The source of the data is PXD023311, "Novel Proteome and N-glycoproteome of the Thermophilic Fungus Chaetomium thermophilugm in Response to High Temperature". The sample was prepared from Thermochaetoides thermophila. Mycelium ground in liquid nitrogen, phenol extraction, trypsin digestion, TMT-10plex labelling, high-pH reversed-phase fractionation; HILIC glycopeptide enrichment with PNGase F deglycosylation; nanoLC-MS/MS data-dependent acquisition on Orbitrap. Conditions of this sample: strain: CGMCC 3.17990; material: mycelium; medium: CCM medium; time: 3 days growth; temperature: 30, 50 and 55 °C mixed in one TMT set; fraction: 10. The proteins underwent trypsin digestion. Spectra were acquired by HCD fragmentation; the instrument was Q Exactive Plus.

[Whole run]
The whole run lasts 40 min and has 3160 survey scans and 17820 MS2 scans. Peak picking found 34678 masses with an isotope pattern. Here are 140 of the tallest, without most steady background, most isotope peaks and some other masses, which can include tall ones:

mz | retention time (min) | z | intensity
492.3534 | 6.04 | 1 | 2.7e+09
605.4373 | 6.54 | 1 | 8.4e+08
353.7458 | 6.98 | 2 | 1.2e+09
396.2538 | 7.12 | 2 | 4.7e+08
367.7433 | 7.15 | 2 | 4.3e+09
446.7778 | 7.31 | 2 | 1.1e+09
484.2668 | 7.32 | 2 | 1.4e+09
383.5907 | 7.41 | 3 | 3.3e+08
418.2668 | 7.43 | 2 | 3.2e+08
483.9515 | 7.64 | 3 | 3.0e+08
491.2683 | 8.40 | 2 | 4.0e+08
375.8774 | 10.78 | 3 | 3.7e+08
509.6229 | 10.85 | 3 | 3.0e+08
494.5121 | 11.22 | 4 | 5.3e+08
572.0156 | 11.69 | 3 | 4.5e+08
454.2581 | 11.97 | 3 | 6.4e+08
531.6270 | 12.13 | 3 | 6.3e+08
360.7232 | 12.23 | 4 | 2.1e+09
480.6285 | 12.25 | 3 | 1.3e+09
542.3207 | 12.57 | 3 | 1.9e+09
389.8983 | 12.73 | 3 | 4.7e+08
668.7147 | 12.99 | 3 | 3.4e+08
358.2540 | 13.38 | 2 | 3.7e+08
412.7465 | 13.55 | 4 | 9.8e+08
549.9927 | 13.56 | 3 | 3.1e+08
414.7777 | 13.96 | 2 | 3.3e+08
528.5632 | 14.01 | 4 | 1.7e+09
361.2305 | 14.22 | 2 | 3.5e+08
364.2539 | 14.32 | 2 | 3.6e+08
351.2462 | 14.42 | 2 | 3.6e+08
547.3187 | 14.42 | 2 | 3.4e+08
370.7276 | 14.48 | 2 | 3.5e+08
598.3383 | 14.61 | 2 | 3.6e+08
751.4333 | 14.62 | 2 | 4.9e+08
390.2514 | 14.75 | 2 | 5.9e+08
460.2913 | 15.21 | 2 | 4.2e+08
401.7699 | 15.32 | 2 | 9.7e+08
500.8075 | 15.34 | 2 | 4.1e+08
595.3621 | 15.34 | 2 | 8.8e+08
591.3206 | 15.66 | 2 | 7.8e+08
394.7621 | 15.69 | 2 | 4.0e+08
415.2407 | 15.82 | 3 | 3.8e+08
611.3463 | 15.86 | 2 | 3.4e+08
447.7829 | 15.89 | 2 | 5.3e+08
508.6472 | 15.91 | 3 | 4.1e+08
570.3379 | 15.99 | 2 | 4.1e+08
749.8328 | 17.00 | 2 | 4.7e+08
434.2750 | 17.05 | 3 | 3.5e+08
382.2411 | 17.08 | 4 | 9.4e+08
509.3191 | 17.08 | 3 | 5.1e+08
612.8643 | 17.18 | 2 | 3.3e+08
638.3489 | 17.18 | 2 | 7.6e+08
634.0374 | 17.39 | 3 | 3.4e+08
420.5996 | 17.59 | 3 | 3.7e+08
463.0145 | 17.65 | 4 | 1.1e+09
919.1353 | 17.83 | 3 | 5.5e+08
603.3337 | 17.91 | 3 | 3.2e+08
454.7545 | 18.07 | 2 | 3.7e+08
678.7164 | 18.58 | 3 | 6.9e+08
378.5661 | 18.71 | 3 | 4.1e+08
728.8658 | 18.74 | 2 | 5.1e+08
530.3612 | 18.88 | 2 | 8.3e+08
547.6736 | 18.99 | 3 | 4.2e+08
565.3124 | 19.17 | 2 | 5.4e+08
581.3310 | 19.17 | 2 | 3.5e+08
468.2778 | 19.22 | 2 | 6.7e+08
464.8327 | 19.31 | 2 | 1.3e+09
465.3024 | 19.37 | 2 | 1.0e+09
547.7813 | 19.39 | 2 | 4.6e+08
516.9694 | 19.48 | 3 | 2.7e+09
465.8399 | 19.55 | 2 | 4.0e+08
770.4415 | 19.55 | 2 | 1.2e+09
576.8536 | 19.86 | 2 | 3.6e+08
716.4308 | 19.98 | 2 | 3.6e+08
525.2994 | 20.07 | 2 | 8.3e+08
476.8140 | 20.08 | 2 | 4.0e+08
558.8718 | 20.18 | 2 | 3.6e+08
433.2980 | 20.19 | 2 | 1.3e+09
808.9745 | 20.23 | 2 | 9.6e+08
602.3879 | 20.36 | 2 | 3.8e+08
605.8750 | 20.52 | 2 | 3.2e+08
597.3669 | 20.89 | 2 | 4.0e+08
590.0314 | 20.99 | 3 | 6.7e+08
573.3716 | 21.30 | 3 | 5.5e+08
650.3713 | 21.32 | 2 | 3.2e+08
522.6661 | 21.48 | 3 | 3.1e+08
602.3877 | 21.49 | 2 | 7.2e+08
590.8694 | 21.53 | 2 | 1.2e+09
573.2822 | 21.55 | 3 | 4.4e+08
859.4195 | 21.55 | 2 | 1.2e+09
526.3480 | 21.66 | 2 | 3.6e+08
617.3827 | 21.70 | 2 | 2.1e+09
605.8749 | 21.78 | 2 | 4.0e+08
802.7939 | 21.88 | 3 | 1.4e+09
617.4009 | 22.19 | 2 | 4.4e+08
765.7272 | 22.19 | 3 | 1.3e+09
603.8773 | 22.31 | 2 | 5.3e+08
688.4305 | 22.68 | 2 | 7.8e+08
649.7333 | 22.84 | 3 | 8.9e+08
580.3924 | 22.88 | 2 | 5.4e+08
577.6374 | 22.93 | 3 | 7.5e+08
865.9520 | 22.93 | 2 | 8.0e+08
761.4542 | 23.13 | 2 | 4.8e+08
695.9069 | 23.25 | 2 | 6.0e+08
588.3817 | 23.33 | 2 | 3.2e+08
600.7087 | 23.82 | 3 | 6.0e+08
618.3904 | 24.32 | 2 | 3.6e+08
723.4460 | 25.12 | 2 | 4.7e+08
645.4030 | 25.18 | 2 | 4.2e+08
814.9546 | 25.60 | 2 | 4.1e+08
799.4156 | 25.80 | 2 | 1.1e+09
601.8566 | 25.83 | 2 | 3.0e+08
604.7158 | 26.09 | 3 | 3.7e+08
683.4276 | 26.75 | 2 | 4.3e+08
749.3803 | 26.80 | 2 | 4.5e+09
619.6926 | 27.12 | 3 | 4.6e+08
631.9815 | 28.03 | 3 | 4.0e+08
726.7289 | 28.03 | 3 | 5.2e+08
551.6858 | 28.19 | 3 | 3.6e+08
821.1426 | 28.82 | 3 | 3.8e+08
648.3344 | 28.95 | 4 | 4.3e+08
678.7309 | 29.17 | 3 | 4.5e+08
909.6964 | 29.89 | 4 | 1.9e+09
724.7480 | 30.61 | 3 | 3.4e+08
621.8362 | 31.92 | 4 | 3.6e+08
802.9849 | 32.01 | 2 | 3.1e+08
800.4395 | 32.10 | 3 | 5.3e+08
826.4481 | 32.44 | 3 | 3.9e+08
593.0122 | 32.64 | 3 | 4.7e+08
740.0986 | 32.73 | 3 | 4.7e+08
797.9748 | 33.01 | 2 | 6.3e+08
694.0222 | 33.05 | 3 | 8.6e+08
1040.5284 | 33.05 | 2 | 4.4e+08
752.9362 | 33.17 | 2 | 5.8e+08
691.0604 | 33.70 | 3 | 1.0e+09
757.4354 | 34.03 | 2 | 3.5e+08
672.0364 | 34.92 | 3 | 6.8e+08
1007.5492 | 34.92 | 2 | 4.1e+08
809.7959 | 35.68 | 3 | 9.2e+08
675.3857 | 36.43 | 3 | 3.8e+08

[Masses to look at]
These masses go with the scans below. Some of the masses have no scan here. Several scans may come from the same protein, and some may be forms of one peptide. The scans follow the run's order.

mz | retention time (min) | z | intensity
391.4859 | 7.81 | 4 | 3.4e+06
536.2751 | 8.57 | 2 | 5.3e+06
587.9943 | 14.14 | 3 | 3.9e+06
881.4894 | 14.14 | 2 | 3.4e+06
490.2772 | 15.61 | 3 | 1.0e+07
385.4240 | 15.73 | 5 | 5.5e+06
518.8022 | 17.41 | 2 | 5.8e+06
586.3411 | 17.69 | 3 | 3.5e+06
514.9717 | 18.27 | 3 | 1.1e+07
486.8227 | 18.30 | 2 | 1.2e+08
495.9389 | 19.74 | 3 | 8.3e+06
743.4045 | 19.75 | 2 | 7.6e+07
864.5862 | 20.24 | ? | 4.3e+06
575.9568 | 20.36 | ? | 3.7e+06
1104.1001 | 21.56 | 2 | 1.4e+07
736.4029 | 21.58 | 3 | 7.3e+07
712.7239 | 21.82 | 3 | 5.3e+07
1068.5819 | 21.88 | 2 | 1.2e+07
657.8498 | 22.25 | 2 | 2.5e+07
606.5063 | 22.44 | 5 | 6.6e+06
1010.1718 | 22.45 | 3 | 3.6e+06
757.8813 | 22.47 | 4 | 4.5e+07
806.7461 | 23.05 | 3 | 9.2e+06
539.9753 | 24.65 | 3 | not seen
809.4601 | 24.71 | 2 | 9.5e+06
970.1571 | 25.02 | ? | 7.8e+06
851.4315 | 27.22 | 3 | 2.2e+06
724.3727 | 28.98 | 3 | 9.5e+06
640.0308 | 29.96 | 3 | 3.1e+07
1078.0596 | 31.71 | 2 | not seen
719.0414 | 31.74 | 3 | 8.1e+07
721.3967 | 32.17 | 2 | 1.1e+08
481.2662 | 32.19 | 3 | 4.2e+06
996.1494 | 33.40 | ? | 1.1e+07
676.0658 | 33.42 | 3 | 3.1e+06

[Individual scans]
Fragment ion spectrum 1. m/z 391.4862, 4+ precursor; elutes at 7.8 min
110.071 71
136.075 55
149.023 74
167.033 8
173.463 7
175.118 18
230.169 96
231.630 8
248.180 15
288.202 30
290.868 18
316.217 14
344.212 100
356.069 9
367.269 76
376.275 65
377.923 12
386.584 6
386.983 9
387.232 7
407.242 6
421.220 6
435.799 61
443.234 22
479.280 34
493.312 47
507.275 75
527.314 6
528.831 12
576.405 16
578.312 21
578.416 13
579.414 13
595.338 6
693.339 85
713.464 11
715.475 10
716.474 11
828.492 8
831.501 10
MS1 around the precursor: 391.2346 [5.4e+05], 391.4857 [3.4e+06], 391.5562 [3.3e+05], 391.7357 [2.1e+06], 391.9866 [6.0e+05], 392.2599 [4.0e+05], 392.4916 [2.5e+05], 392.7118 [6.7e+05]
Ions assigned: 376.275 is y1, 367.269 is y2++, 435.799 is y3++, 290.868 is y3+++, 493.312 is y4++, 528.831 is y5++, 407.242 is y6+++, 344.212 is b1, 507.275 is b2, 578.312 is b3, 693.339 is b4, 316.217 is a1, 479.280 is a2, 386.983 is precursor-H2O++++, 387.232 is precursor-NH3++++, 110.071 is immonium H, 136.075 is immonium Y, 230.169 is cleaved tag
ID: [TMT6plex]-NYADHK[TMT6plex]K[TMT6plex]
Confidence in the match: near certain, 99%
Alternative assignments: none

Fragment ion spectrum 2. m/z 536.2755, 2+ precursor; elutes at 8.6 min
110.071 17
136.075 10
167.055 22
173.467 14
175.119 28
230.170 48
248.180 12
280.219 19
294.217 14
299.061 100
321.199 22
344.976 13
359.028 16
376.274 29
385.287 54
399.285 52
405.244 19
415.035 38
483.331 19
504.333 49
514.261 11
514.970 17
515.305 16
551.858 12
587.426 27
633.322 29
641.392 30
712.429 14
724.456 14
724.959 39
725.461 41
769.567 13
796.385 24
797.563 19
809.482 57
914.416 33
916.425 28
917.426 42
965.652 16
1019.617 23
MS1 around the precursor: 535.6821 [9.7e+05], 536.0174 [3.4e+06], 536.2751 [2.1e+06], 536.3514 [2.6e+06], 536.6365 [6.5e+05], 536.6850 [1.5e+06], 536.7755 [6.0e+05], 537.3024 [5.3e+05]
Ions assigned: 175.119 is y1, 633.322 is b4, 796.385 is b5, 136.075 is immonium Y, 230.170 is cleaved tag
ID: [TMT6plex]-AC[Carbamidomethyl]TAYTR
Confidence in the match: very likely, 90%
Alternative assignments: none
Probably co-isolated: [TMT6plex]-K[TMT6plex]PIPAHQK[TMT6plex] (3+, m/z 536.02): 376.274 is y1, 504.333 is y2, 641.392 is y3, 712.429 is y4, 797.563 is b3, 809.482 is y5, 965.652 is b5, 1019.617 is y7

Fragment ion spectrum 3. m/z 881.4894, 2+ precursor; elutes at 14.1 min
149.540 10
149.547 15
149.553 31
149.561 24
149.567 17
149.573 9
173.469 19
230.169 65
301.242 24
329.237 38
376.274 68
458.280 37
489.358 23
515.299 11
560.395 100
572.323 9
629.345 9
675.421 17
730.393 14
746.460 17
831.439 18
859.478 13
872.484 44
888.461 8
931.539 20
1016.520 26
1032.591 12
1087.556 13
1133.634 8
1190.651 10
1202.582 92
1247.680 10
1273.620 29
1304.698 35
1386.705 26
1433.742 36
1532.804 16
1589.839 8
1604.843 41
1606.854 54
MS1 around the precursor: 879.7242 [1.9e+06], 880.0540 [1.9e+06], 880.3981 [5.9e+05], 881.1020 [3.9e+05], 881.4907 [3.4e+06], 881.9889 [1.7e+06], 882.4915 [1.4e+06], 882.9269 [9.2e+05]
Ions assigned: 376.274 is y1, 489.358 is y2, 560.395 is y3, 675.421 is y4, 746.460 is y5, 931.539 is y7, 1032.591 is y8, 1133.634 is y9, 1190.651 is y10, 1247.680 is y11, 1304.698 is y12, 1433.742 is y13, 329.237 is b1, 458.280 is b2, 515.299 is b3, 572.323 is b4, 629.345 is b5, 730.393 is b6, 831.439 is b7, 888.461 is b8, 1016.520 is b9, 1087.556 is b10, 1202.582 is b11, 1273.620 is b12, 1386.705 is b13, 301.242 is a1, 872.484 is precursor-H2O++, 230.169 is cleaved tag
ID: [TMT6plex]-VEGGGTTGQADAIK[TMT6plex]
Confidence in the match: near certain, 99%
Alternative assignments: none

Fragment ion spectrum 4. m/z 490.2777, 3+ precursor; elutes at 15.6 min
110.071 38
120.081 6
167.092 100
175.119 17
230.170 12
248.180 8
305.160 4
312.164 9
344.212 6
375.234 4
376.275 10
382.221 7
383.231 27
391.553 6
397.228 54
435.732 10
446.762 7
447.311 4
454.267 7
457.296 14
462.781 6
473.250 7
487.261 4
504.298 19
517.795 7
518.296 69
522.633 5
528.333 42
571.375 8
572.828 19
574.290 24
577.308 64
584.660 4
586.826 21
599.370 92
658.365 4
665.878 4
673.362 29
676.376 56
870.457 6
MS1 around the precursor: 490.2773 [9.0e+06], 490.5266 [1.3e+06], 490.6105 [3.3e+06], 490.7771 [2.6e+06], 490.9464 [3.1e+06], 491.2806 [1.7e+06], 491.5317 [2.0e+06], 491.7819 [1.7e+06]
Ions assigned: 175.119 is y1, 577.308 is y5, 676.376 is y6, 870.457 is y7, 435.732 is y7++, 344.212 is b1, 457.296 is b2, 528.333 is b3, 599.370 is b4, 397.228 is b5++, 446.762 is b6++, 305.160 is y2-NH3, 473.250 is y4-NH3, 658.365 is y6-H2O, 571.375 is a4, 110.071 is immonium H, 120.081 is immonium F, 230.170 is cleaved tag
ID: [TMT6plex]-NLAAH[Carbamidomethyl]VSPAFR
Confidence in the match: very likely, 90%
Alternative assignments: none

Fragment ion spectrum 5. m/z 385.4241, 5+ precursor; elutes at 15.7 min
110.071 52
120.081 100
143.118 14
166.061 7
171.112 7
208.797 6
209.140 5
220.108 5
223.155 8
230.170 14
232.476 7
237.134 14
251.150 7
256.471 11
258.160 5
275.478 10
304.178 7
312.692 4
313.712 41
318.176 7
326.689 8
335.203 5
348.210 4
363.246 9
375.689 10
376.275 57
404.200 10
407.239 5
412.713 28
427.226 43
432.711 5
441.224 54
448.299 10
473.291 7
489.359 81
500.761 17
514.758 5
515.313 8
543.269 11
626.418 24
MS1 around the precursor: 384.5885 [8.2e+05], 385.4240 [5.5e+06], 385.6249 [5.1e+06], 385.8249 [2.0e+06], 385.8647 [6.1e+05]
Ions assigned: 376.275 is y1, 489.359 is y2, 626.418 is y3, 313.712 is y3++, 363.246 is y4++, 448.299 is y6++, 515.313 is b2, 258.160 is b2++, 326.689 is b3++, 256.471 is b4+++, 412.713 is b5++, 275.478 is b5+++, 441.224 is b6++, 514.758 is b7++, 543.269 is b8++, 318.176 is b3-NH3++, 375.689 is b4-NH3++, 404.200 is b5-NH3++, 432.711 is b6-NH3++, 143.118 is int(GI-CO), 171.112 is int(GI), 209.140 is int(VH-CO), 223.155 is int(HL-CO), 237.134 is int(VH), 251.150 is int(HL), 407.239 is int(GIVH), 110.071 is immonium H, 120.081 is immonium F, 230.170 is cleaved tag
ID: [TMT6plex]-ERHDGGFGIVHLK[TMT6plex]
Confidence in the match: near certain, 99%
Alternative assignments: none

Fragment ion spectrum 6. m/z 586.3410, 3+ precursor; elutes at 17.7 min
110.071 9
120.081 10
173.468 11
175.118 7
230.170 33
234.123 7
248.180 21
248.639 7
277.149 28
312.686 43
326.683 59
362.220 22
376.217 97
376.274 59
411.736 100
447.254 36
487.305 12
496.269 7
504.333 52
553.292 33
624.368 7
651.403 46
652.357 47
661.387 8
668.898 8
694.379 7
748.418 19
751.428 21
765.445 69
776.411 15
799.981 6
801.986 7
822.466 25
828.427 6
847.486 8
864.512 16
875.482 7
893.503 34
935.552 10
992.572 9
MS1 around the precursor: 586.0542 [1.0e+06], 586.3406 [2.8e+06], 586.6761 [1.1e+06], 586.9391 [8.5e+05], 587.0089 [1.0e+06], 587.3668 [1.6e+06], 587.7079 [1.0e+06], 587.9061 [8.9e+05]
Ions assigned: 376.274 is y1, 504.333 is y2, 651.403 is y3, 765.445 is y4, 864.512 is y5, 935.552 is y6, 496.269 is b2, 248.639 is b2++, 553.292 is b3, 277.149 is b3++, 652.357 is b4, 326.683 is b4++, 751.428 is b5, 376.217 is b5++, 822.466 is b6, 411.736 is b6++, 893.503 is b7, 447.254 is b7++, 992.572 is b8, 487.305 is y2-NH3, 748.418 is y4-NH3, 847.486 is y5-NH3, 624.368 is a4, 110.071 is immonium H, 120.081 is immonium F, 230.170 is cleaved tag
ID: [TMT6plex]-EHGVVAAVNFQK[TMT6plex]
Confidence in the match: near certain, 99%
Alternative assignments: none

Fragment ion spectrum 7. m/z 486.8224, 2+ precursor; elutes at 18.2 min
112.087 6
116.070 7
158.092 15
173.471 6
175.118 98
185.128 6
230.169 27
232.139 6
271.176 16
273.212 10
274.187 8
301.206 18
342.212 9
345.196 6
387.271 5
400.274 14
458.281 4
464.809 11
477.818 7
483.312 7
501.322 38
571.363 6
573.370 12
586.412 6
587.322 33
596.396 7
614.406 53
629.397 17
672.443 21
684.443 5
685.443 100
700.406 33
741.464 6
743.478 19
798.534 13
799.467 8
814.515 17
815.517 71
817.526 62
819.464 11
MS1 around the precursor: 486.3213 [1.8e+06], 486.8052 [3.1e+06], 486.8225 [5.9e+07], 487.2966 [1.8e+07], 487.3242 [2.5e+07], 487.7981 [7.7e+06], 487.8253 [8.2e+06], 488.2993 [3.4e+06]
Ions assigned: 175.118 is y1, 573.370 is y5, 672.443 is y6, 301.206 is b1, 400.274 is b2, 501.322 is b3, 614.406 is b4, 685.443 is b5, 798.534 is b6, 158.092 is y1-NH3, 271.176 is y2-NH3, 342.212 is y3-NH3, 483.312 is b3-H2O, 596.396 is b4-H2O, 273.212 is a1, 586.412 is a4, 477.818 is precursor-H2O++, 185.128 is int(LA), 112.087 is immonium R-NH3, 230.169 is cleaved tag
ID: [TMT6plex]-AVTLAIR
Confidence in the match: toss-up, 55%
Alternative assignments: [TMT6plex]-AVTIAIR (toss-up, 40%)
Leucine and isoleucine cannot be told apart here.

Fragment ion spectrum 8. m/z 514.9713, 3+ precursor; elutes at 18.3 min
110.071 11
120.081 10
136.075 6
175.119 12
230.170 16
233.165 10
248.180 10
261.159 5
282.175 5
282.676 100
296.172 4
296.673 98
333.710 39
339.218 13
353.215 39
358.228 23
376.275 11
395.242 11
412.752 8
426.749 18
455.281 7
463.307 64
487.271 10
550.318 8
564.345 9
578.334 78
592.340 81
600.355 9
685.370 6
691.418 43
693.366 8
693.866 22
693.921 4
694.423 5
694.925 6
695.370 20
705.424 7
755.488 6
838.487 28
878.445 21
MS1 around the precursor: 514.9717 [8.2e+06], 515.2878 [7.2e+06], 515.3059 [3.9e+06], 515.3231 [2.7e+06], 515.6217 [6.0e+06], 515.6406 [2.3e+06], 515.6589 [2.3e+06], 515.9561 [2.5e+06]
Ions assigned: 376.275 is y1, 463.307 is y2, 578.334 is y3, 691.418 is y4, 838.487 is y5, 358.228 is b1, 455.281 is b2, 592.340 is b3, 296.673 is b3++, 705.424 is b4, 353.215 is b4++, 426.749 is b5++, 564.345 is a3, 233.165 is int(IF-CO), 261.159 is int(IF), 110.071 is immonium H, 120.081 is immonium F, 230.170 is cleaved tag
ID: [TMT6plex]-QPHIFLN[Deamidated]SK[TMT6plex]
Confidence in the match: near certain, 99%
Alternative assignments: none

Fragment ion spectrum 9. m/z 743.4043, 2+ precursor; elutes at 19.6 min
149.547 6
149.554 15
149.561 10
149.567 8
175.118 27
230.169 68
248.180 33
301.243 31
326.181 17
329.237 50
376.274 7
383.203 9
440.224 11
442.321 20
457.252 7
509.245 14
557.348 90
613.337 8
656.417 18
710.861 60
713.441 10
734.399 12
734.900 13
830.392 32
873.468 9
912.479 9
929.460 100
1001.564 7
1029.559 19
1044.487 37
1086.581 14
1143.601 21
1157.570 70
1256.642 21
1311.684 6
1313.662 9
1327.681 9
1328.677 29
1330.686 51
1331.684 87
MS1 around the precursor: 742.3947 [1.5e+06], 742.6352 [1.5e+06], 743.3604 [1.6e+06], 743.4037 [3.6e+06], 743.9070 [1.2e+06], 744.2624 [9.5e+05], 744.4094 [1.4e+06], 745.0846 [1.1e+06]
Ions assigned: 175.118 is y1, 457.252 is y5, 613.337 is y7, 830.392 is y9, 929.460 is y10, 1044.487 is y11, 1157.570 is y12, 329.237 is b1, 442.321 is b2, 557.348 is b3, 656.417 is b4, 713.441 is b5, 873.468 is b6, 1029.559 is b8, 1086.581 is b9, 1143.601 is b10, 1311.684 is b12, 326.181 is y3-NH3, 383.203 is y4-NH3, 440.224 is y5-NH3, 912.479 is b7-H2O, 301.243 is a1, 1001.564 is a8, 734.399 is precursor-H2O++, 230.169 is cleaved tag, 734.900 is precursor-H2O++ 13C
ID: [TMT6plex]-VLDVGC[Carbamidomethyl]GVGGPAR
Confidence in the match: near certain, 99%
Alternative assignments: none

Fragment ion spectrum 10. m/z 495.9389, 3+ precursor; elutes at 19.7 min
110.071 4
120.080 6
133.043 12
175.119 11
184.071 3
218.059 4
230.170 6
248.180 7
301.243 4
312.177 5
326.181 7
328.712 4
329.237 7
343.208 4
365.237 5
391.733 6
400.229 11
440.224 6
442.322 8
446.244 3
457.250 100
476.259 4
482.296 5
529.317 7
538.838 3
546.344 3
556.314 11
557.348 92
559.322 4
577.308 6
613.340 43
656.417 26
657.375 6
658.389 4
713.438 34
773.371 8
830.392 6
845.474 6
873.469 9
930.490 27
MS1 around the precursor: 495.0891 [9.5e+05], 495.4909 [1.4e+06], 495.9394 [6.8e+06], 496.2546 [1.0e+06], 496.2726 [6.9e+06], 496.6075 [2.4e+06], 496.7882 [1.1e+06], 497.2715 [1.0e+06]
Same neutral mass as scan 9, in a different charge state and at about the same time. Recurring here: that scan's b3, b4, b5, b6, y1, y5, y7 and y9.
Ions assigned: 175.119 is y1, 343.208 is y3, 400.229 is y4, 457.250 is y5, 556.314 is y6, 613.340 is y7, 773.371 is y8, 830.392 is y9, 329.237 is b1, 442.322 is b2, 557.348 is b3, 656.417 is b4, 713.438 is b5, 873.469 is b6, 930.490 is b7, 326.181 is y3-NH3, 440.224 is y5-NH3, 301.243 is a1, 845.474 is a6, 218.059 is int(GC[Carbamidomethyl]), 133.043 is immonium C(cam), 230.170 is cleaved tag
ID: [TMT6plex]-VLDVGC[Carbamidomethyl]GVGGPAR
Confidence in the match: near certain, 99%
Alternative assignments: none

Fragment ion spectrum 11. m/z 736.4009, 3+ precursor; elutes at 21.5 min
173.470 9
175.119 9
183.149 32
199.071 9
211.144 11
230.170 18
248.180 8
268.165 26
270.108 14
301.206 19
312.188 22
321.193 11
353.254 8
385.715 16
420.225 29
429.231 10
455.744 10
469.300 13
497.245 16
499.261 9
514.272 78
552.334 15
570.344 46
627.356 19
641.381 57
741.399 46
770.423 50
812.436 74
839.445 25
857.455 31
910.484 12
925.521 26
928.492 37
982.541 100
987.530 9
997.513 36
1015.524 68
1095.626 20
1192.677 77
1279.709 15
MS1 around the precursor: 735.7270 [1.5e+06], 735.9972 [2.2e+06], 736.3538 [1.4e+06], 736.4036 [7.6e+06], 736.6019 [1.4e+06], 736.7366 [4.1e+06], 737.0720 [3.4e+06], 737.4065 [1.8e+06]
Ions assigned: 175.119 is y1, 514.272 is y4, 627.356 is y5, 741.399 is y6, 812.436 is y7, 925.521 is y8, 982.541 is y9, 1095.626 is y10, 1192.677 is y11, 1279.709 is y12, 301.206 is b1, 469.300 is b3, 570.344 is b4, 641.381 is b5, 770.423 is b6, 857.455 is b7, 928.492 is b8, 1015.524 is b9, 497.245 is y4-NH3, 552.334 is b4-H2O, 839.445 is b7-H2O, 910.484 is b8-H2O, 997.513 is b9-H2O, 987.530 is a9, 183.149 is int(PI-CO), 211.144 is int(PI), 268.165 is int(PIG), 230.170 is cleaved tag
ID: [TMT6plex]-APATAESASPIGIANLPNQR
Confidence in the match: near certain, 99%
Alternative assignments: none

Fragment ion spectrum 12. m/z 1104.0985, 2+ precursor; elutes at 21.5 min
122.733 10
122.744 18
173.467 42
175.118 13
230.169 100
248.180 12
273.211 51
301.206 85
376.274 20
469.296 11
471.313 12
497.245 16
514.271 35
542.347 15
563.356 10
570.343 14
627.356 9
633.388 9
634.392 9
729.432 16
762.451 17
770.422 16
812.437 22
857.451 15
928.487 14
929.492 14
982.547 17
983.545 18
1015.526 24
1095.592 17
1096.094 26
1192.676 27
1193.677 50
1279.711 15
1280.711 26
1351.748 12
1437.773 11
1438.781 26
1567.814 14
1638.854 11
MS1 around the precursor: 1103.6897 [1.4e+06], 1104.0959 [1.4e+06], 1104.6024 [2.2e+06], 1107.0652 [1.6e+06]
Same neutral mass as scan 11, at another charge and at about the same time. The peaks in common include scan 11's b9, y1, y4, y5, y7, y9, y11 and y12.
Ions assigned: 175.118 is y1, 514.271 is y4, 627.356 is y5, 812.437 is y7, 982.547 is y9, 1192.676 is y11, 1279.711 is y12, 1437.773 is y14, 301.206 is b1, 469.296 is b3, 570.343 is b4, 770.422 is b6, 857.451 is b7, 928.487 is b8, 1015.526 is b9, 497.245 is y4-NH3, 273.211 is a1, 542.347 is a4, 1095.592 is precursor-NH3++, 230.169 is cleaved tag, 929.492 is b8 13C, 983.545 is y9 13C, 1096.094 is precursor-NH3++ 13C
ID: [TMT6plex]-APATAESASPIGIANLPNQR
Confidence in the match: near certain, 99%
Alternative assignments: none

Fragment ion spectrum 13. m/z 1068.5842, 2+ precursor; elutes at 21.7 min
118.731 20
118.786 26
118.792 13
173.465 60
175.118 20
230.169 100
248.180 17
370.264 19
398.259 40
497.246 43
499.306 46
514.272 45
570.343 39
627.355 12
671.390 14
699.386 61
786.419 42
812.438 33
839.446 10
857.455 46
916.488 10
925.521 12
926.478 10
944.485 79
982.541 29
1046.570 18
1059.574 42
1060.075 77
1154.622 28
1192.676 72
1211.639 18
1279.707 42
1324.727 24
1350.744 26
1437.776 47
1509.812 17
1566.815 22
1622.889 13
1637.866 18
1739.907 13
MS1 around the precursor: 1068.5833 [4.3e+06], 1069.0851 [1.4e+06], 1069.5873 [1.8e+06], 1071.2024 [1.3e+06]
Against scan 11, the neutral mass is about 71.03 Da lighter. Recurring here: that scan's y1, y4, y5, y7, y8, y9, y11 and y12. Shifted by that mass: that scan's b4 to 499.306 (b3 here), b5 to 570.343 (b4 here), b6 to 699.386 (b5 here), b7 to 786.419 (b6 here), b8 to 857.455 (b7 here).
Ions assigned: 175.118 is y1, 514.272 is y4, 627.355 is y5, 812.438 is y7, 925.521 is y8, 982.541 is y9, 1192.676 is y11, 1279.707 is y12, 1350.744 is y13, 1437.776 is y14, 1566.815 is y15, 1637.866 is y16, 398.259 is b2, 499.306 is b3, 570.343 is b4, 699.386 is b5, 786.419 is b6, 857.455 is b7, 944.485 is b8, 1154.622 is b10, 1211.639 is b11, 1324.727 is b12, 1509.812 is b14, 1622.889 is b15, 497.246 is y4-NH3, 839.446 is b7-H2O, 926.478 is b8-H2O, 370.264 is a2, 671.390 is a5, 916.488 is a8, 1059.574 is precursor-H2O++, 1060.075 is precursor-NH3++, 230.169 is cleaved tag
ID: [TMT6plex]-PATAESASPIGIANLPNQR
Confidence in the match: near certain, 99%
Alternative assignments: none

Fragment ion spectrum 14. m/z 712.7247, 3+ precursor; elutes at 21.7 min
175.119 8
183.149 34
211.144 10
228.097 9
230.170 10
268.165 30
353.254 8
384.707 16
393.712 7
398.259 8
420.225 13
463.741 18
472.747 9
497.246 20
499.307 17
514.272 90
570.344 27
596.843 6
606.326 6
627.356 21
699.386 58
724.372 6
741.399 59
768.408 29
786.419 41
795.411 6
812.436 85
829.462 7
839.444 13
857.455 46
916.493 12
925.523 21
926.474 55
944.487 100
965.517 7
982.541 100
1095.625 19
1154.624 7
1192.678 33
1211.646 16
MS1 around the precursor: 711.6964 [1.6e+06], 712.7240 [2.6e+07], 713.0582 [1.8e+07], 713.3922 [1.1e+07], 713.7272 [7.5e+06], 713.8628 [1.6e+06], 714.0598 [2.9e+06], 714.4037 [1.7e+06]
The same neutral mass as scan 13, in a different charge state and at about the same time. Shared peaks include scan 13's b11, y1, y4, y5, y7, y8, y9 and y11.
Ions assigned: 175.119 is y1, 514.272 is y4, 627.356 is y5, 741.399 is y6, 812.436 is y7, 925.523 is y8, 982.541 is y9, 1095.625 is y10, 1192.678 is y11, 596.843 is y11++, 398.259 is b2, 499.307 is b3, 570.344 is b4, 699.386 is b5, 786.419 is b6, 857.455 is b7, 944.487 is b8, 1154.624 is b10, 1211.646 is b11, 497.246 is y4-NH3, 724.372 is y6-NH3, 795.411 is y7-NH3, 965.517 is y9-NH3, 768.408 is b6-H2O, 839.444 is b7-H2O, 926.474 is b8-H2O, 829.462 is a7, 916.493 is a8, 183.149 is int(PI-CO), 211.144 is int(PI), 268.165 is int(PIG), 230.170 is cleaved tag
ID: [TMT6plex]-PATAESASPIGIANLPNQR
Confidence in the match: near certain, 99%
Alternative assignments: none

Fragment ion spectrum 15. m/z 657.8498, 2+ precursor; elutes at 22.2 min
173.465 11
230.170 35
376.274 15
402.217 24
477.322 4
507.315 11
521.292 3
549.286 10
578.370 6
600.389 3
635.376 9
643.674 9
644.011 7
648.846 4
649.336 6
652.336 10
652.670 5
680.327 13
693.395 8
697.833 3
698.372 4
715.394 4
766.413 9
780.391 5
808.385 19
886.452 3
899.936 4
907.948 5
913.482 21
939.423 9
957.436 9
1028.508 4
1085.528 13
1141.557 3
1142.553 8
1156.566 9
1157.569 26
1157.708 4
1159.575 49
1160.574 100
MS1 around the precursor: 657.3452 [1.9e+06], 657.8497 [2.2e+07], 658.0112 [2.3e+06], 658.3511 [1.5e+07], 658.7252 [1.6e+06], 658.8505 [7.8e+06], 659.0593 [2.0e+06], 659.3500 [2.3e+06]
Ions assigned: 376.274 is y1, 507.315 is y2, 635.376 is y3, 766.413 is y4, 913.482 is y5, 1028.508 is y6, 402.217 is b2, 549.286 is b3, 680.327 is b4, 808.385 is b5, 939.423 is b6, 521.292 is a3, 780.391 is a5, 648.846 is precursor-H2O++, 649.336 is precursor-NH3++, 230.170 is cleaved tag
ID: [TMT6plex]-GDFMQMK[TMT6plex]
Confidence in the match: near certain, 99%
Alternative assignments: none

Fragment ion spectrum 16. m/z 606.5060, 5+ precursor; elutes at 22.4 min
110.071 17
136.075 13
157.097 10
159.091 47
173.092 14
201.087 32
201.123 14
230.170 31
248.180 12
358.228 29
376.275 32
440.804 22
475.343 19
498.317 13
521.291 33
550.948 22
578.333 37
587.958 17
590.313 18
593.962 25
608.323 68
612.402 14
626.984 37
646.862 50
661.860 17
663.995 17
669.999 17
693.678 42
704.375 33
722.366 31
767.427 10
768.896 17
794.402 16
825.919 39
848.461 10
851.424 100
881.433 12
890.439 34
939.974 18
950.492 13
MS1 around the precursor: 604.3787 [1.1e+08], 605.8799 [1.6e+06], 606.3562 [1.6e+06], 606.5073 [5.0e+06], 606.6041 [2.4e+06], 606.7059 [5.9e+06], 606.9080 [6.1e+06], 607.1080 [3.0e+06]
Ions assigned: 376.275 is y1, 440.804 is y3++, 498.317 is y4++, 578.333 is y5++, 646.862 is y6++, 704.375 is y7++, 768.896 is y8++, 825.919 is y9++, 550.948 is y9+++, 890.439 is y10++, 593.962 is y10+++, 939.974 is y11++, 626.984 is y11+++, 669.999 is y12+++, 693.678 is y13+++, 358.228 is b1, 521.291 is b2, 608.323 is b3, 794.402 is b4, 851.424 is b5, 950.492 is b6, 881.433 is y10-H2O++, 590.313 is b3-H2O, 157.097 is int(GV), 173.092 is int(AE-CO), 201.087 is int(AE), 110.071 is immonium H, 136.075 is immonium Y, 159.091 is immonium W, 230.170 is cleaved tag
ID: [TMT6plex]-QYSWGVAEVENEDHC[Carbamidomethyl]DFK[TMT6plex]K[TMT6plex]
Confidence in the match: near certain, 99%
Alternative assignments: none

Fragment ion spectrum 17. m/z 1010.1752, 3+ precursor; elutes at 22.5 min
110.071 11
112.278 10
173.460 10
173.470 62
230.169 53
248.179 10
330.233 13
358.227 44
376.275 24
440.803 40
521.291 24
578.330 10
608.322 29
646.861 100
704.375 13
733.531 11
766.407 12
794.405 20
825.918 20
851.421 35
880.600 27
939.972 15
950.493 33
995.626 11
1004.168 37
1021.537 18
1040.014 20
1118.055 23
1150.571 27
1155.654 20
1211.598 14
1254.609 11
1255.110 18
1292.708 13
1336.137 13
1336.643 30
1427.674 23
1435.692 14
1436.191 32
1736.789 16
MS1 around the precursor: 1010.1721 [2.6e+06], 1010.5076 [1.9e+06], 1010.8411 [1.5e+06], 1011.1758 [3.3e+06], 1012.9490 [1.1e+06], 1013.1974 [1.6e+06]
The same neutral mass as scan 16, in a different charge state and at about the same time. Shared peaks include scan 16's b6, y1, y3++, y5++, y6++, y7++, y9++ and y11++.
Ions assigned: 376.275 is y1, 733.531 is y2, 880.600 is y3, 440.803 is y3++, 995.626 is y4, 1155.654 is y5, 578.330 is y5++, 1292.708 is y6, 646.861 is y6++, 704.375 is y7++, 825.918 is y9++, 939.972 is y11++, 1040.014 is y13++, 1118.055 is y15++, 1254.609 is y17++, 1336.137 is y18++, 358.227 is b1, 521.291 is b2, 608.322 is b3, 794.405 is b4, 851.421 is b5, 950.493 is b6, 1150.571 is b8, 1736.789 is b13, 330.233 is a1, 766.407 is a4, 1004.168 is precursor-H2O+++, 110.071 is immonium H, 230.169 is cleaved tag, 1255.110 is y17++ 13C, 1336.643 is y18++ 13C
ID: [TMT6plex]-QYSWGVAEVENEDHC[Carbamidomethyl]DFK[TMT6plex]K[TMT6plex]
Confidence in the match: near certain, 99%
Alternative assignments: none

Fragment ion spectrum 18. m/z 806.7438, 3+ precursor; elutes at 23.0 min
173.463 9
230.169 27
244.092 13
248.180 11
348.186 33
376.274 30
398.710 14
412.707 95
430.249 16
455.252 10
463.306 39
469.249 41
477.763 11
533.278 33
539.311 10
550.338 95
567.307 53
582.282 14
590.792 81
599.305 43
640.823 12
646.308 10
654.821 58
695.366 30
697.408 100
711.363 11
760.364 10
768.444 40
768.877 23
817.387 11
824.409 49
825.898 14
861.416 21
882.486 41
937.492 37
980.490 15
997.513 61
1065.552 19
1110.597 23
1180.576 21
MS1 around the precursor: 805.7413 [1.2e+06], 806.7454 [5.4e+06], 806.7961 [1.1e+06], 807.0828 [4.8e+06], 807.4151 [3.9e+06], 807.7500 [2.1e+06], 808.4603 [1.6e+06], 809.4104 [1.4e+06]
Ions assigned: 376.274 is y1, 463.306 is y2, 550.338 is y3, 697.408 is y4, 768.444 is y5, 882.486 is y6, 997.513 is y7, 1110.597 is y8, 430.249 is b2, 567.307 is b3, 695.366 is b4, 348.186 is b4++, 824.409 is b5, 412.707 is b5++, 937.492 is b6, 469.249 is b6++, 1065.552 is b7, 533.278 is b7++, 1180.576 is b8, 590.792 is b8++, 654.821 is b9++, 711.363 is b10++, 768.877 is b11++, 825.898 is b12++, 861.416 is b13++, 980.490 is y7-NH3, 582.282 is b8-NH3++, 646.308 is b9-NH3++, 760.364 is b11-NH3++, 817.387 is b12-NH3++, 539.311 is a3, 244.092 is int(QD), 230.169 is cleaved tag
ID: [TMT6plex]-EAHQELQDQLDNAFSSK[TMT6plex]
Confidence in the match: near certain, 99%
Alternative assignments: none

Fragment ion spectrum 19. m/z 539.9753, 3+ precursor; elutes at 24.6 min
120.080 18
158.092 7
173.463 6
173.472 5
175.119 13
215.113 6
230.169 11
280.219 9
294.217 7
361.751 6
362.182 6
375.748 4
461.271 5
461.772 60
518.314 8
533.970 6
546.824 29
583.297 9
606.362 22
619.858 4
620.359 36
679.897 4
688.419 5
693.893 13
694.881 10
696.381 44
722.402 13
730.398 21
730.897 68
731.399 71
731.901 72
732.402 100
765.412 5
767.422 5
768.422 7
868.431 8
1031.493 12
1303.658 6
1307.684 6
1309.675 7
Ions assigned: 175.119 is y1, 583.297 is y5, 696.381 is y6, 868.431 is y8, 1031.493 is y9, 294.217 is b1++, 375.748 is b2++, 461.772 is b4++, 518.314 is b5++, 546.824 is b6++, 620.359 is b7++, 693.893 is b8++, 722.402 is b9++, 158.092 is y1-NH3, 215.113 is y2-NH3, 362.182 is y3-NH3, 533.970 is precursor-H2O+++, 120.080 is immonium F, 230.169 is cleaved tag
ID: [TMT6plex]-K[TMT6plex]YGDLGFFGR
Confidence in the match: near certain, 99%
Alternative assignments: none

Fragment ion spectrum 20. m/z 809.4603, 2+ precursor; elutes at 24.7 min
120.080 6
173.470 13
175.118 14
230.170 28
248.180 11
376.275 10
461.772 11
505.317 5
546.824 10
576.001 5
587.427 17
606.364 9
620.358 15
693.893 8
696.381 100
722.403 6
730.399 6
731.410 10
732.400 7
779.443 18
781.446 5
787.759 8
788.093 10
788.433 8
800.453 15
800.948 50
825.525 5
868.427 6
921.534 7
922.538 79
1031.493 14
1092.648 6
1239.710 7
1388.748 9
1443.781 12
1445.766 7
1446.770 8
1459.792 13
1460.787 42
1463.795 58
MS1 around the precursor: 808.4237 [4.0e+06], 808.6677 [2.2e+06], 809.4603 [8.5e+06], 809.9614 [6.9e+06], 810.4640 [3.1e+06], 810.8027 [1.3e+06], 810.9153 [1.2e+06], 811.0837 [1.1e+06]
The same neutral mass as scan 19, in a different charge state and at about the same time. Shared peaks include scan 19's b6++, b7++, b8++, b9++, y1, y6, y8 and y9.
Ions assigned: 175.118 is y1, 696.381 is y6, 868.427 is y8, 1031.493 is y9, 587.427 is b1, 922.538 is b4, 1092.648 is b6, 546.824 is b6++, 1239.710 is b7, 620.358 is b7++, 693.893 is b8++, 722.403 is b9++, 800.453 is precursor-H2O++, 800.948 is precursor-NH3++, 120.080 is immonium F, 230.170 is cleaved tag
ID: [TMT6plex]-K[TMT6plex]YGDLGFFGR
Confidence in the match: near certain, 99%
Alternative assignments: none

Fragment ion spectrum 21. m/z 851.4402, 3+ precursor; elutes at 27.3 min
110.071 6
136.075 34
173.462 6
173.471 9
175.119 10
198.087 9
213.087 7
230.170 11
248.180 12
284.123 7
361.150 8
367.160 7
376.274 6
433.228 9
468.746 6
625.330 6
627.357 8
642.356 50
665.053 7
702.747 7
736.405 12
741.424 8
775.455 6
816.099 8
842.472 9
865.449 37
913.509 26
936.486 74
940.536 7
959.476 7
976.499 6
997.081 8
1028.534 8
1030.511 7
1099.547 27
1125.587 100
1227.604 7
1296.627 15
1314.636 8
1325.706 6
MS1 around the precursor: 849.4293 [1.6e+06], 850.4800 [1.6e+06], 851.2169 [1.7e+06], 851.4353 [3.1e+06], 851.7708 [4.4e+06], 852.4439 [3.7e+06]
Ions assigned: 175.119 is y1, 642.356 is y5, 741.424 is y6, 842.472 is y7, 913.509 is y8, 1028.534 is y9, 1125.587 is y10, 1325.706 is y12, 736.405 is b4, 865.449 is b5, 936.486 is b6, 1099.547 is b7, 1227.604 is b8, 1314.636 is b9, 625.330 is y5-NH3, 1296.627 is b9-H2O, 213.087 is int(PD), 284.123 is int(PDA), 136.075 is immonium Y, 230.170 is cleaved tag
ID: [TMT6plex]-LYTEEAYQSLPDATVPEIQR
Confidence in the match: near certain, 99%
Alternative assignments: none

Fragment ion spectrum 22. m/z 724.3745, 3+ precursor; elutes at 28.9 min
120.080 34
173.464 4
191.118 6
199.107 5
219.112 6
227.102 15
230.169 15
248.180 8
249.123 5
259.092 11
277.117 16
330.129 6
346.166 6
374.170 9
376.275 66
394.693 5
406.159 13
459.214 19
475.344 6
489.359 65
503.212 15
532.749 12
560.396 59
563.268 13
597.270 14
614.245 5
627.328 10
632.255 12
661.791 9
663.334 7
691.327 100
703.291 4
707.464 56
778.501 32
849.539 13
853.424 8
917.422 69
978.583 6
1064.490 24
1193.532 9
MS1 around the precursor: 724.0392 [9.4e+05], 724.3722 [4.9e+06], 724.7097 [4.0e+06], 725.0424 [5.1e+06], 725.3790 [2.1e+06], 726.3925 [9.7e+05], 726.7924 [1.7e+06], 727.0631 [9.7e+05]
Ions assigned: 376.275 is y1, 489.359 is y2, 560.396 is y3, 707.464 is y4, 778.501 is y5, 849.539 is y6, 978.583 is y7, 563.268 is b3, 691.327 is b4, 917.422 is b6, 1064.490 is b7, 1193.532 is b8, 627.328 is b4-CH4SO, 853.424 is b6-CH4SO, 663.334 is a4, 191.118 is int(AF-CO), 199.107 is int(PE-CO), 219.112 is int(AF), 227.102 is int(PE), 249.123 is int(EF-CO), 259.092 is int(EE), 277.117 is int(EF), 330.129 is int(EEA), 374.170 is int(PEF), 406.159 is int(EFE), 503.212 is int(PEFE), 632.255 is int(PEFEE), 703.291 is int(PEFEEA), 120.080 is immonium F, 230.169 is cleaved tag
ID: [TMT6plex]-GEM[Oxidation]QPEFEEAAFALK[TMT6plex]
Confidence in the match: near certain, 99%
Alternative assignments: none

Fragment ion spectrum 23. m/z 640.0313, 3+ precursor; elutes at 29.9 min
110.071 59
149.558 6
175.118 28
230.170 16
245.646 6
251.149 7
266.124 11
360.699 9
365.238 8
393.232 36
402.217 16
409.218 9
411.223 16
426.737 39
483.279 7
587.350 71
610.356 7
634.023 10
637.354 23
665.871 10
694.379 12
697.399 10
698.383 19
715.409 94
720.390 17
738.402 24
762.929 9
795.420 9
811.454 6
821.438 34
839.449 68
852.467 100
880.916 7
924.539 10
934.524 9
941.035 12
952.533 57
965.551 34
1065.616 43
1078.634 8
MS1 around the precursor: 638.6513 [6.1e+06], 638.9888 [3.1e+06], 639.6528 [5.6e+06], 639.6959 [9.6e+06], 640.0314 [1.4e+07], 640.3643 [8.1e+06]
Ions assigned: 175.118 is y1, 587.350 is y5, 715.409 is y6, 852.467 is y7, 426.737 is y7++, 965.551 is y8, 483.279 is y8++, 1078.634 is y9, 762.929 is y13++, 393.232 is b1, 637.354 is b3, 738.402 is b4, 839.449 is b5, 952.533 is b6, 1065.616 is b7, 665.871 is b9++, 694.379 is b10++, 697.399 is y6-H2O, 698.383 is y6-NH3, 720.390 is b4-H2O, 821.438 is b5-H2O, 934.524 is b6-H2O, 365.238 is a1, 811.454 is a5, 924.539 is a6, 634.023 is precursor-NH3+++, 251.149 is int(LH), 266.124 is int(HQ), 110.071 is immonium H, 230.170 is cleaved tag
ID: [TMT6plex]-YPFTTLLHQGLIER selected as M+1
Confidence in the match: near certain, 99%
Alternative assignments: none

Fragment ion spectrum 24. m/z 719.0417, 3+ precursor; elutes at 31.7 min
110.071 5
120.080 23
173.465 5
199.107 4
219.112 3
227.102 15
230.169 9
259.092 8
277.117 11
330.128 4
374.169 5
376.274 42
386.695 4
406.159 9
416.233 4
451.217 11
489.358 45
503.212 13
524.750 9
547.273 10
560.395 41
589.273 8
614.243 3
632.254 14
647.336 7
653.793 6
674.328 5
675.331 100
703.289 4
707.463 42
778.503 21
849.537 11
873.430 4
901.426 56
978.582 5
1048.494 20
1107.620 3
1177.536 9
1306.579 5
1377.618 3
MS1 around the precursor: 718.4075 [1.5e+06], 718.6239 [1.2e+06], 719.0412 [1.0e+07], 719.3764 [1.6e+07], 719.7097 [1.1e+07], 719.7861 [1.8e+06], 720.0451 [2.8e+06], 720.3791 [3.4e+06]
Against scan 22, this peptide measures about 16.00 Da lighter. The peaks in common include that scan's y1, y2, y3, y4, y5, y6 and y7. Moved by the same mass: scan 22's b3 to 547.273, b4 to 675.331, b6 to 901.426, b7 to 1048.494, b8 to 1177.536.
Ions assigned: 376.274 is y1, 489.358 is y2, 560.395 is y3, 707.463 is y4, 778.503 is y5, 849.537 is y6, 978.582 is y7, 1107.620 is y8, 416.233 is b2, 547.273 is b3, 675.331 is b4, 901.426 is b6, 1048.494 is b7, 1177.536 is b8, 1306.579 is b9, 1377.618 is b10, 647.336 is a4, 873.430 is a6, 199.107 is int(PE-CO), 219.112 is int(AF), 227.102 is int(PE), 259.092 is int(EE), 277.117 is int(EF), 330.128 is int(EEA), 374.169 is int(PEF), 406.159 is int(EFE), 503.212 is int(PEFE), 632.254 is int(PEFEE), 703.289 is int(PEFEEA), 120.080 is immonium F, 230.169 is cleaved tag
ID: [TMT6plex]-GEMQPEFEEAAFALK[TMT6plex]
Confidence in the match: near certain, 99%
Alternative assignments: none

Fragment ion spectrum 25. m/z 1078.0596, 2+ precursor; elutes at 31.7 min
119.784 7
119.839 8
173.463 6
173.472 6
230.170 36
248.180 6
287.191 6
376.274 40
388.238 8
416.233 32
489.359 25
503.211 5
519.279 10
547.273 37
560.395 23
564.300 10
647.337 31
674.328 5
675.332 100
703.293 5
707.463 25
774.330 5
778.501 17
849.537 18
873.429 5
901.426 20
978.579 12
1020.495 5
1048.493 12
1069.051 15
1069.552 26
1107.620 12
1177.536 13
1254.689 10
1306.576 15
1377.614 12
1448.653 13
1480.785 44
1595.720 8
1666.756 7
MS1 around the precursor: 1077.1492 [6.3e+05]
Same neutral mass as scan 24, at another charge and at about the same time. Recurring here: that scan's y1, y2, y3, y4, y5, y6, y7 and y8.
Ions assigned: 376.274 is y1, 489.359 is y2, 560.395 is y3, 707.463 is y4, 778.501 is y5, 849.537 is y6, 978.579 is y7, 1107.620 is y8, 1254.689 is y9, 1480.785 is y11, 287.191 is b1, 416.233 is b2, 547.273 is b3, 675.332 is b4, 901.426 is b6, 1048.493 is b7, 1177.536 is b8, 1306.576 is b9, 1377.614 is b10, 1448.653 is b11, 1595.720 is b12, 1666.756 is b13, 388.238 is a2, 519.279 is a3, 647.337 is a4, 873.429 is a6, 1020.495 is a7, 1069.051 is precursor-H2O++, 1069.552 is precursor-NH3++, 503.211 is int(PEFE), 703.293 is int(PEFEEA), 230.170 is cleaved tag
ID: [TMT6plex]-GEMQPEFEEAAFALK[TMT6plex]
Confidence in the match: near certain, 99%
Alternative assignments: none

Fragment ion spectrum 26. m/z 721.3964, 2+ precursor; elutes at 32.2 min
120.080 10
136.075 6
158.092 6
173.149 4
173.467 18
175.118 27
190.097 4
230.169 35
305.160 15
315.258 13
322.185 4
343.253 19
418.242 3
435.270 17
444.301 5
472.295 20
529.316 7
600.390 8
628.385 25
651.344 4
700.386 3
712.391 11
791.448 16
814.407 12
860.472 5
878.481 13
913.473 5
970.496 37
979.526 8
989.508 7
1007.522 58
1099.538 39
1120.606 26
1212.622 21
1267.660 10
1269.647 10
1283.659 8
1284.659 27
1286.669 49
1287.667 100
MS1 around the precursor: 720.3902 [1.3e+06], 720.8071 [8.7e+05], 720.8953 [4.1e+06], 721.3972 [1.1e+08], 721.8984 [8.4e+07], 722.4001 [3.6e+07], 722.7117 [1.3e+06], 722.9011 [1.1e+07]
Ions assigned: 175.118 is y1, 322.185 is y2, 435.270 is y3, 651.344 is y5, 814.407 is y6, 913.473 is y7, 970.496 is y8, 1099.538 is y9, 343.253 is b1, 472.295 is b2, 529.316 is b3, 628.385 is b4, 791.448 is b5, 878.481 is b6, 1007.522 is b7, 1120.606 is b8, 158.092 is y1-NH3, 305.160 is y2-NH3, 418.242 is y3-NH3, 860.472 is b6-H2O, 989.508 is b7-H2O, 315.258 is a1, 444.301 is a2, 600.390 is a4, 979.526 is a7, 712.391 is precursor-H2O++, 120.080 is immonium F, 136.075 is immonium Y, 230.169 is cleaved tag
ID: [TMT6plex]-LEGVYSEIFR
Confidence in the match: near certain, 99%
Alternative assignments: none

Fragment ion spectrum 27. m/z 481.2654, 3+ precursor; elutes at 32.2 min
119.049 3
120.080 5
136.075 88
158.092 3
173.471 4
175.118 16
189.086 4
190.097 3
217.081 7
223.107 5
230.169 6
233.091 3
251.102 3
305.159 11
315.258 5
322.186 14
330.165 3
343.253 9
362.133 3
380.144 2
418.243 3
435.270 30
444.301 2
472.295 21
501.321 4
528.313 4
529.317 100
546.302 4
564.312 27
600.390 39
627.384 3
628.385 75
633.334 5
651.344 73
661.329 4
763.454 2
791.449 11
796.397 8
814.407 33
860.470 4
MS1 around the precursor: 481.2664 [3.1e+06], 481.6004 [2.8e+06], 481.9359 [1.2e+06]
Same neutral mass as scan 26, at another charge and at about the same time. The peaks in common include that scan's b3, b4, b5, y1, y2, y3, y5 and y6.
Ions assigned: 175.118 is y1, 322.186 is y2, 435.270 is y3, 564.312 is y4, 651.344 is y5, 814.407 is y6, 343.253 is b1, 472.295 is b2, 529.317 is b3, 628.385 is b4, 791.449 is b5, 158.092 is y1-NH3, 305.159 is y2-NH3, 418.243 is y3-NH3, 546.302 is y4-H2O, 633.334 is y5-H2O, 796.397 is y6-H2O, 860.470 is b6-H2O, 315.258 is a1, 444.301 is a2, 501.321 is a3, 600.390 is a4, 763.454 is a5, 189.086 is int(SE-CO), 217.081 is int(SE), 223.107 is int(YS-CO), 233.091 is int(YS-H2O), 251.102 is int(YS), 330.165 is int(SEI), 362.133 is int(YSE-H2O), 380.144 is int(YSE), 120.080 is immonium F, 136.075 is immonium Y, 230.169 is cleaved tag
ID: [TMT6plex]-LEGVYSEIFR
Confidence in the match: near certain, 99%
Alternative assignments: none

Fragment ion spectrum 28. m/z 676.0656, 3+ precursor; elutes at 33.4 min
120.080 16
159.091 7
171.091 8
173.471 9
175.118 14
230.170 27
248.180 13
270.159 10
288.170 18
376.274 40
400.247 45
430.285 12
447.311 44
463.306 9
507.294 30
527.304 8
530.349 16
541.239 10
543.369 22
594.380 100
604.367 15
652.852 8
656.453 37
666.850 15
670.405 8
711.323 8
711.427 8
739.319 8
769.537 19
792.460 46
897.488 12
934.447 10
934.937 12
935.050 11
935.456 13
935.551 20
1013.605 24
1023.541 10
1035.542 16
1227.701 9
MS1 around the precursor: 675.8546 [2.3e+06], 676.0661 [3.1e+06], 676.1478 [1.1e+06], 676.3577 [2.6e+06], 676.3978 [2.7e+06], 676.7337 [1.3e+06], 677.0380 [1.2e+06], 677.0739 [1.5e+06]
Ions assigned: 175.118 is y1, 400.247 is y7++, 507.294 is y9++, 430.285 is b2, 543.369 is b3, 656.453 is b4, 769.537 is b5, 1013.605 is b7, 1227.701 is b9, 527.304 is y4-NH3, 711.427 is y6-NH3, 897.488 is y8-NH3, 230.170 is cleaved tag
ID: [TMT6plex]-SILLLEDVDAALVNRR
Confidence in the match: very likely, 90%
Alternative assignments: none

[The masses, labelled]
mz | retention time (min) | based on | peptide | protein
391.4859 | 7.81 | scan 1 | [TMT6plex]-NYADHK[TMT6plex]K[TMT6plex] | Putative GTP binding protein (G0SF92)
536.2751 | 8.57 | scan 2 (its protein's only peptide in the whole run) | [TMT6plex]-AC[Carbamidomethyl]TAYTR | Hmp-phosphate kinase (HMP-P kinase)-like protein (G0SFM3) (rests on one peptide)
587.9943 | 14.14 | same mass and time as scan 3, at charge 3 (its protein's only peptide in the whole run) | [TMT6plex]-VEGGGTTGQADAIK[TMT6plex] | Small ribosomal subunit protein uS9m (G0SGX1) (rests on one peptide)
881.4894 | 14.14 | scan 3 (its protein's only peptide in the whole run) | [TMT6plex]-VEGGGTTGQADAIK[TMT6plex] | Small ribosomal subunit protein uS9m (G0SGX1) (rests on one peptide)
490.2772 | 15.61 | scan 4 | [TMT6plex]-NLAAH[Carbamidomethyl]VSPAFR | 40S ribosomal protein S11-like protein (G0SF00)
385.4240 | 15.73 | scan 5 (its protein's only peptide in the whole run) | [TMT6plex]-ERHDGGFGIVHLK[TMT6plex] | 40S ribosomal protein S4 (G0S1A6) (rests on one peptide)
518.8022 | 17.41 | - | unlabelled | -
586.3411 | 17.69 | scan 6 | [TMT6plex]-EHGVVAAVNFQK[TMT6plex] | Mmc1 C-terminal domain-containing protein (G0SG69)
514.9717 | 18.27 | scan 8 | [TMT6plex]-QPHIFLN[Deamidated]SK[TMT6plex] | 40S ribosomal protein S11-like protein (G0SF00)
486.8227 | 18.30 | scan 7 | [TMT6plex]-AVTLAIR (I or L uncertain) | RNA helicase (G0RZD6)
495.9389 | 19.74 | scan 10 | [TMT6plex]-VLDVGC[Carbamidomethyl]GVGGPAR | Sterol 24-C-methyltransferase (G0RYD9)
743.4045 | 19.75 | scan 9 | [TMT6plex]-VLDVGC[Carbamidomethyl]GVGGPAR | Sterol 24-C-methyltransferase (G0RYD9)
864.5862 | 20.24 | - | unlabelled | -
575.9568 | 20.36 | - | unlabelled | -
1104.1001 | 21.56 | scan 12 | [TMT6plex]-APATAESASPIGIANLPNQR | Putative GTP binding protein (G0SF92)
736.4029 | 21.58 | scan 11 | [TMT6plex]-APATAESASPIGIANLPNQR | Putative GTP binding protein (G0SF92)
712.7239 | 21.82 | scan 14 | [TMT6plex]-PATAESASPIGIANLPNQR | Putative GTP binding protein (G0SF92)
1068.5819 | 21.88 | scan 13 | [TMT6plex]-PATAESASPIGIANLPNQR | Putative GTP binding protein (G0SF92)
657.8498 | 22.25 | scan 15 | [TMT6plex]-GDFMQMK[TMT6plex] | Sterol 24-C-methyltransferase (G0RYD9)
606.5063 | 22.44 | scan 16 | [TMT6plex]-QYSWGVAEVENEDHC[Carbamidomethyl]DFK[TMT6plex]K[TMT6plex] | Putative GTP binding protein (G0SF92)
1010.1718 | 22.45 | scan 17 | [TMT6plex]-QYSWGVAEVENEDHC[Carbamidomethyl]DFK[TMT6plex]K[TMT6plex] | Putative GTP binding protein (G0SF92)
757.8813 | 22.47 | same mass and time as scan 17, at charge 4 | [TMT6plex]-QYSWGVAEVENEDHC[Carbamidomethyl]DFK[TMT6plex]K[TMT6plex] | Putative GTP binding protein (G0SF92)
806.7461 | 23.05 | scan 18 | [TMT6plex]-EAHQELQDQLDNAFSSK[TMT6plex] | Mmc1 C-terminal domain-containing protein (G0SG69)
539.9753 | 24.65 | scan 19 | [TMT6plex]-K[TMT6plex]YGDLGFFGR | Peptidyl-prolyl cis-trans isomerase (G0S3M2)
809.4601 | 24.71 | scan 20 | [TMT6plex]-K[TMT6plex]YGDLGFFGR | Peptidyl-prolyl cis-trans isomerase (G0S3M2)
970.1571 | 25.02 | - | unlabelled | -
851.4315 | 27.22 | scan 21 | [TMT6plex]-LYTEEAYQSLPDATVPEIQR | RNA helicase (G0RZD6)
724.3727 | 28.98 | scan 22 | [TMT6plex]-GEM[Oxidation]QPEFEEAAFALK[TMT6plex] | Peptidyl-prolyl cis-trans isomerase (G0S3M2)
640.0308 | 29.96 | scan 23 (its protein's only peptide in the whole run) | [TMT6plex]-YPFTTLLHQGLIER selected as M+1 | Phenol 2-monooxygenase-like protein (G0S261) (rests on one peptide)
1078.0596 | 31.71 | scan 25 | [TMT6plex]-GEMQPEFEEAAFALK[TMT6plex] | Peptidyl-prolyl cis-trans isomerase (G0S3M2)
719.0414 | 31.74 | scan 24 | [TMT6plex]-GEMQPEFEEAAFALK[TMT6plex] | Peptidyl-prolyl cis-trans isomerase (G0S3M2)
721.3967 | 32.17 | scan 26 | [TMT6plex]-LEGVYSEIFR | Sterol 24-C-methyltransferase (G0RYD9)
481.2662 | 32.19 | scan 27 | [TMT6plex]-LEGVYSEIFR | Sterol 24-C-methyltransferase (G0RYD9)
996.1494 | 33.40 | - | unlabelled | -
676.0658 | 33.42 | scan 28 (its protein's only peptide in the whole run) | [TMT6plex]-SILLLEDVDAALVNRR | Putative mitochondrial chaperone protein (G0SC96) (rests on one peptide)

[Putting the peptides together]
- Scans 1, 11, 12, 13, 14, 16 and 17: 4 peptides of Putative GTP binding protein (CTHT_0061230, G0SF92, Chaetomium thermophilum). These scans cover residues 2-21, 58-64 and 251-269 of its 385 residues.
- Scans 4 and 8: 2 peptides of 40S ribosomal protein S11-like protein (CTHT_0060290, G0SF00, Chaetomium thermophilum). These scans cover residues 16-24 and 111-121 of its 161 residues.
- Scans 6 and 18: 2 peptides of Mmc1 C-terminal domain-containing protein (CTHT_0065250, G0SG69, Chaetomium thermophilum). These scans cover residues 313-324 and 442-458 of its 673 residues.
- Scans 7 and 21: 2 peptides of RNA helicase (CTHT_0002590, G0RZD6, Chaetomium thermophilum). These scans cover residues 80-86 and 377-396 of its 672 residues.
- Scans 9, 10, 15, 26 and 27: 3 peptides of Sterol 24-C-methyltransferase (CTHT_0006340, G0RYD9, Chaetomium thermophilum). These scans cover residues 135-147, 188-194 and 215-224 of its 382 residues.
- Scans 19, 20, 22, 24 and 25: 2 peptides of Peptidyl-prolyl cis-trans isomerase (CTHT_0021760, G0S3M2, Chaetomium thermophilum). These scans cover residues 141-165 of its 186 residues.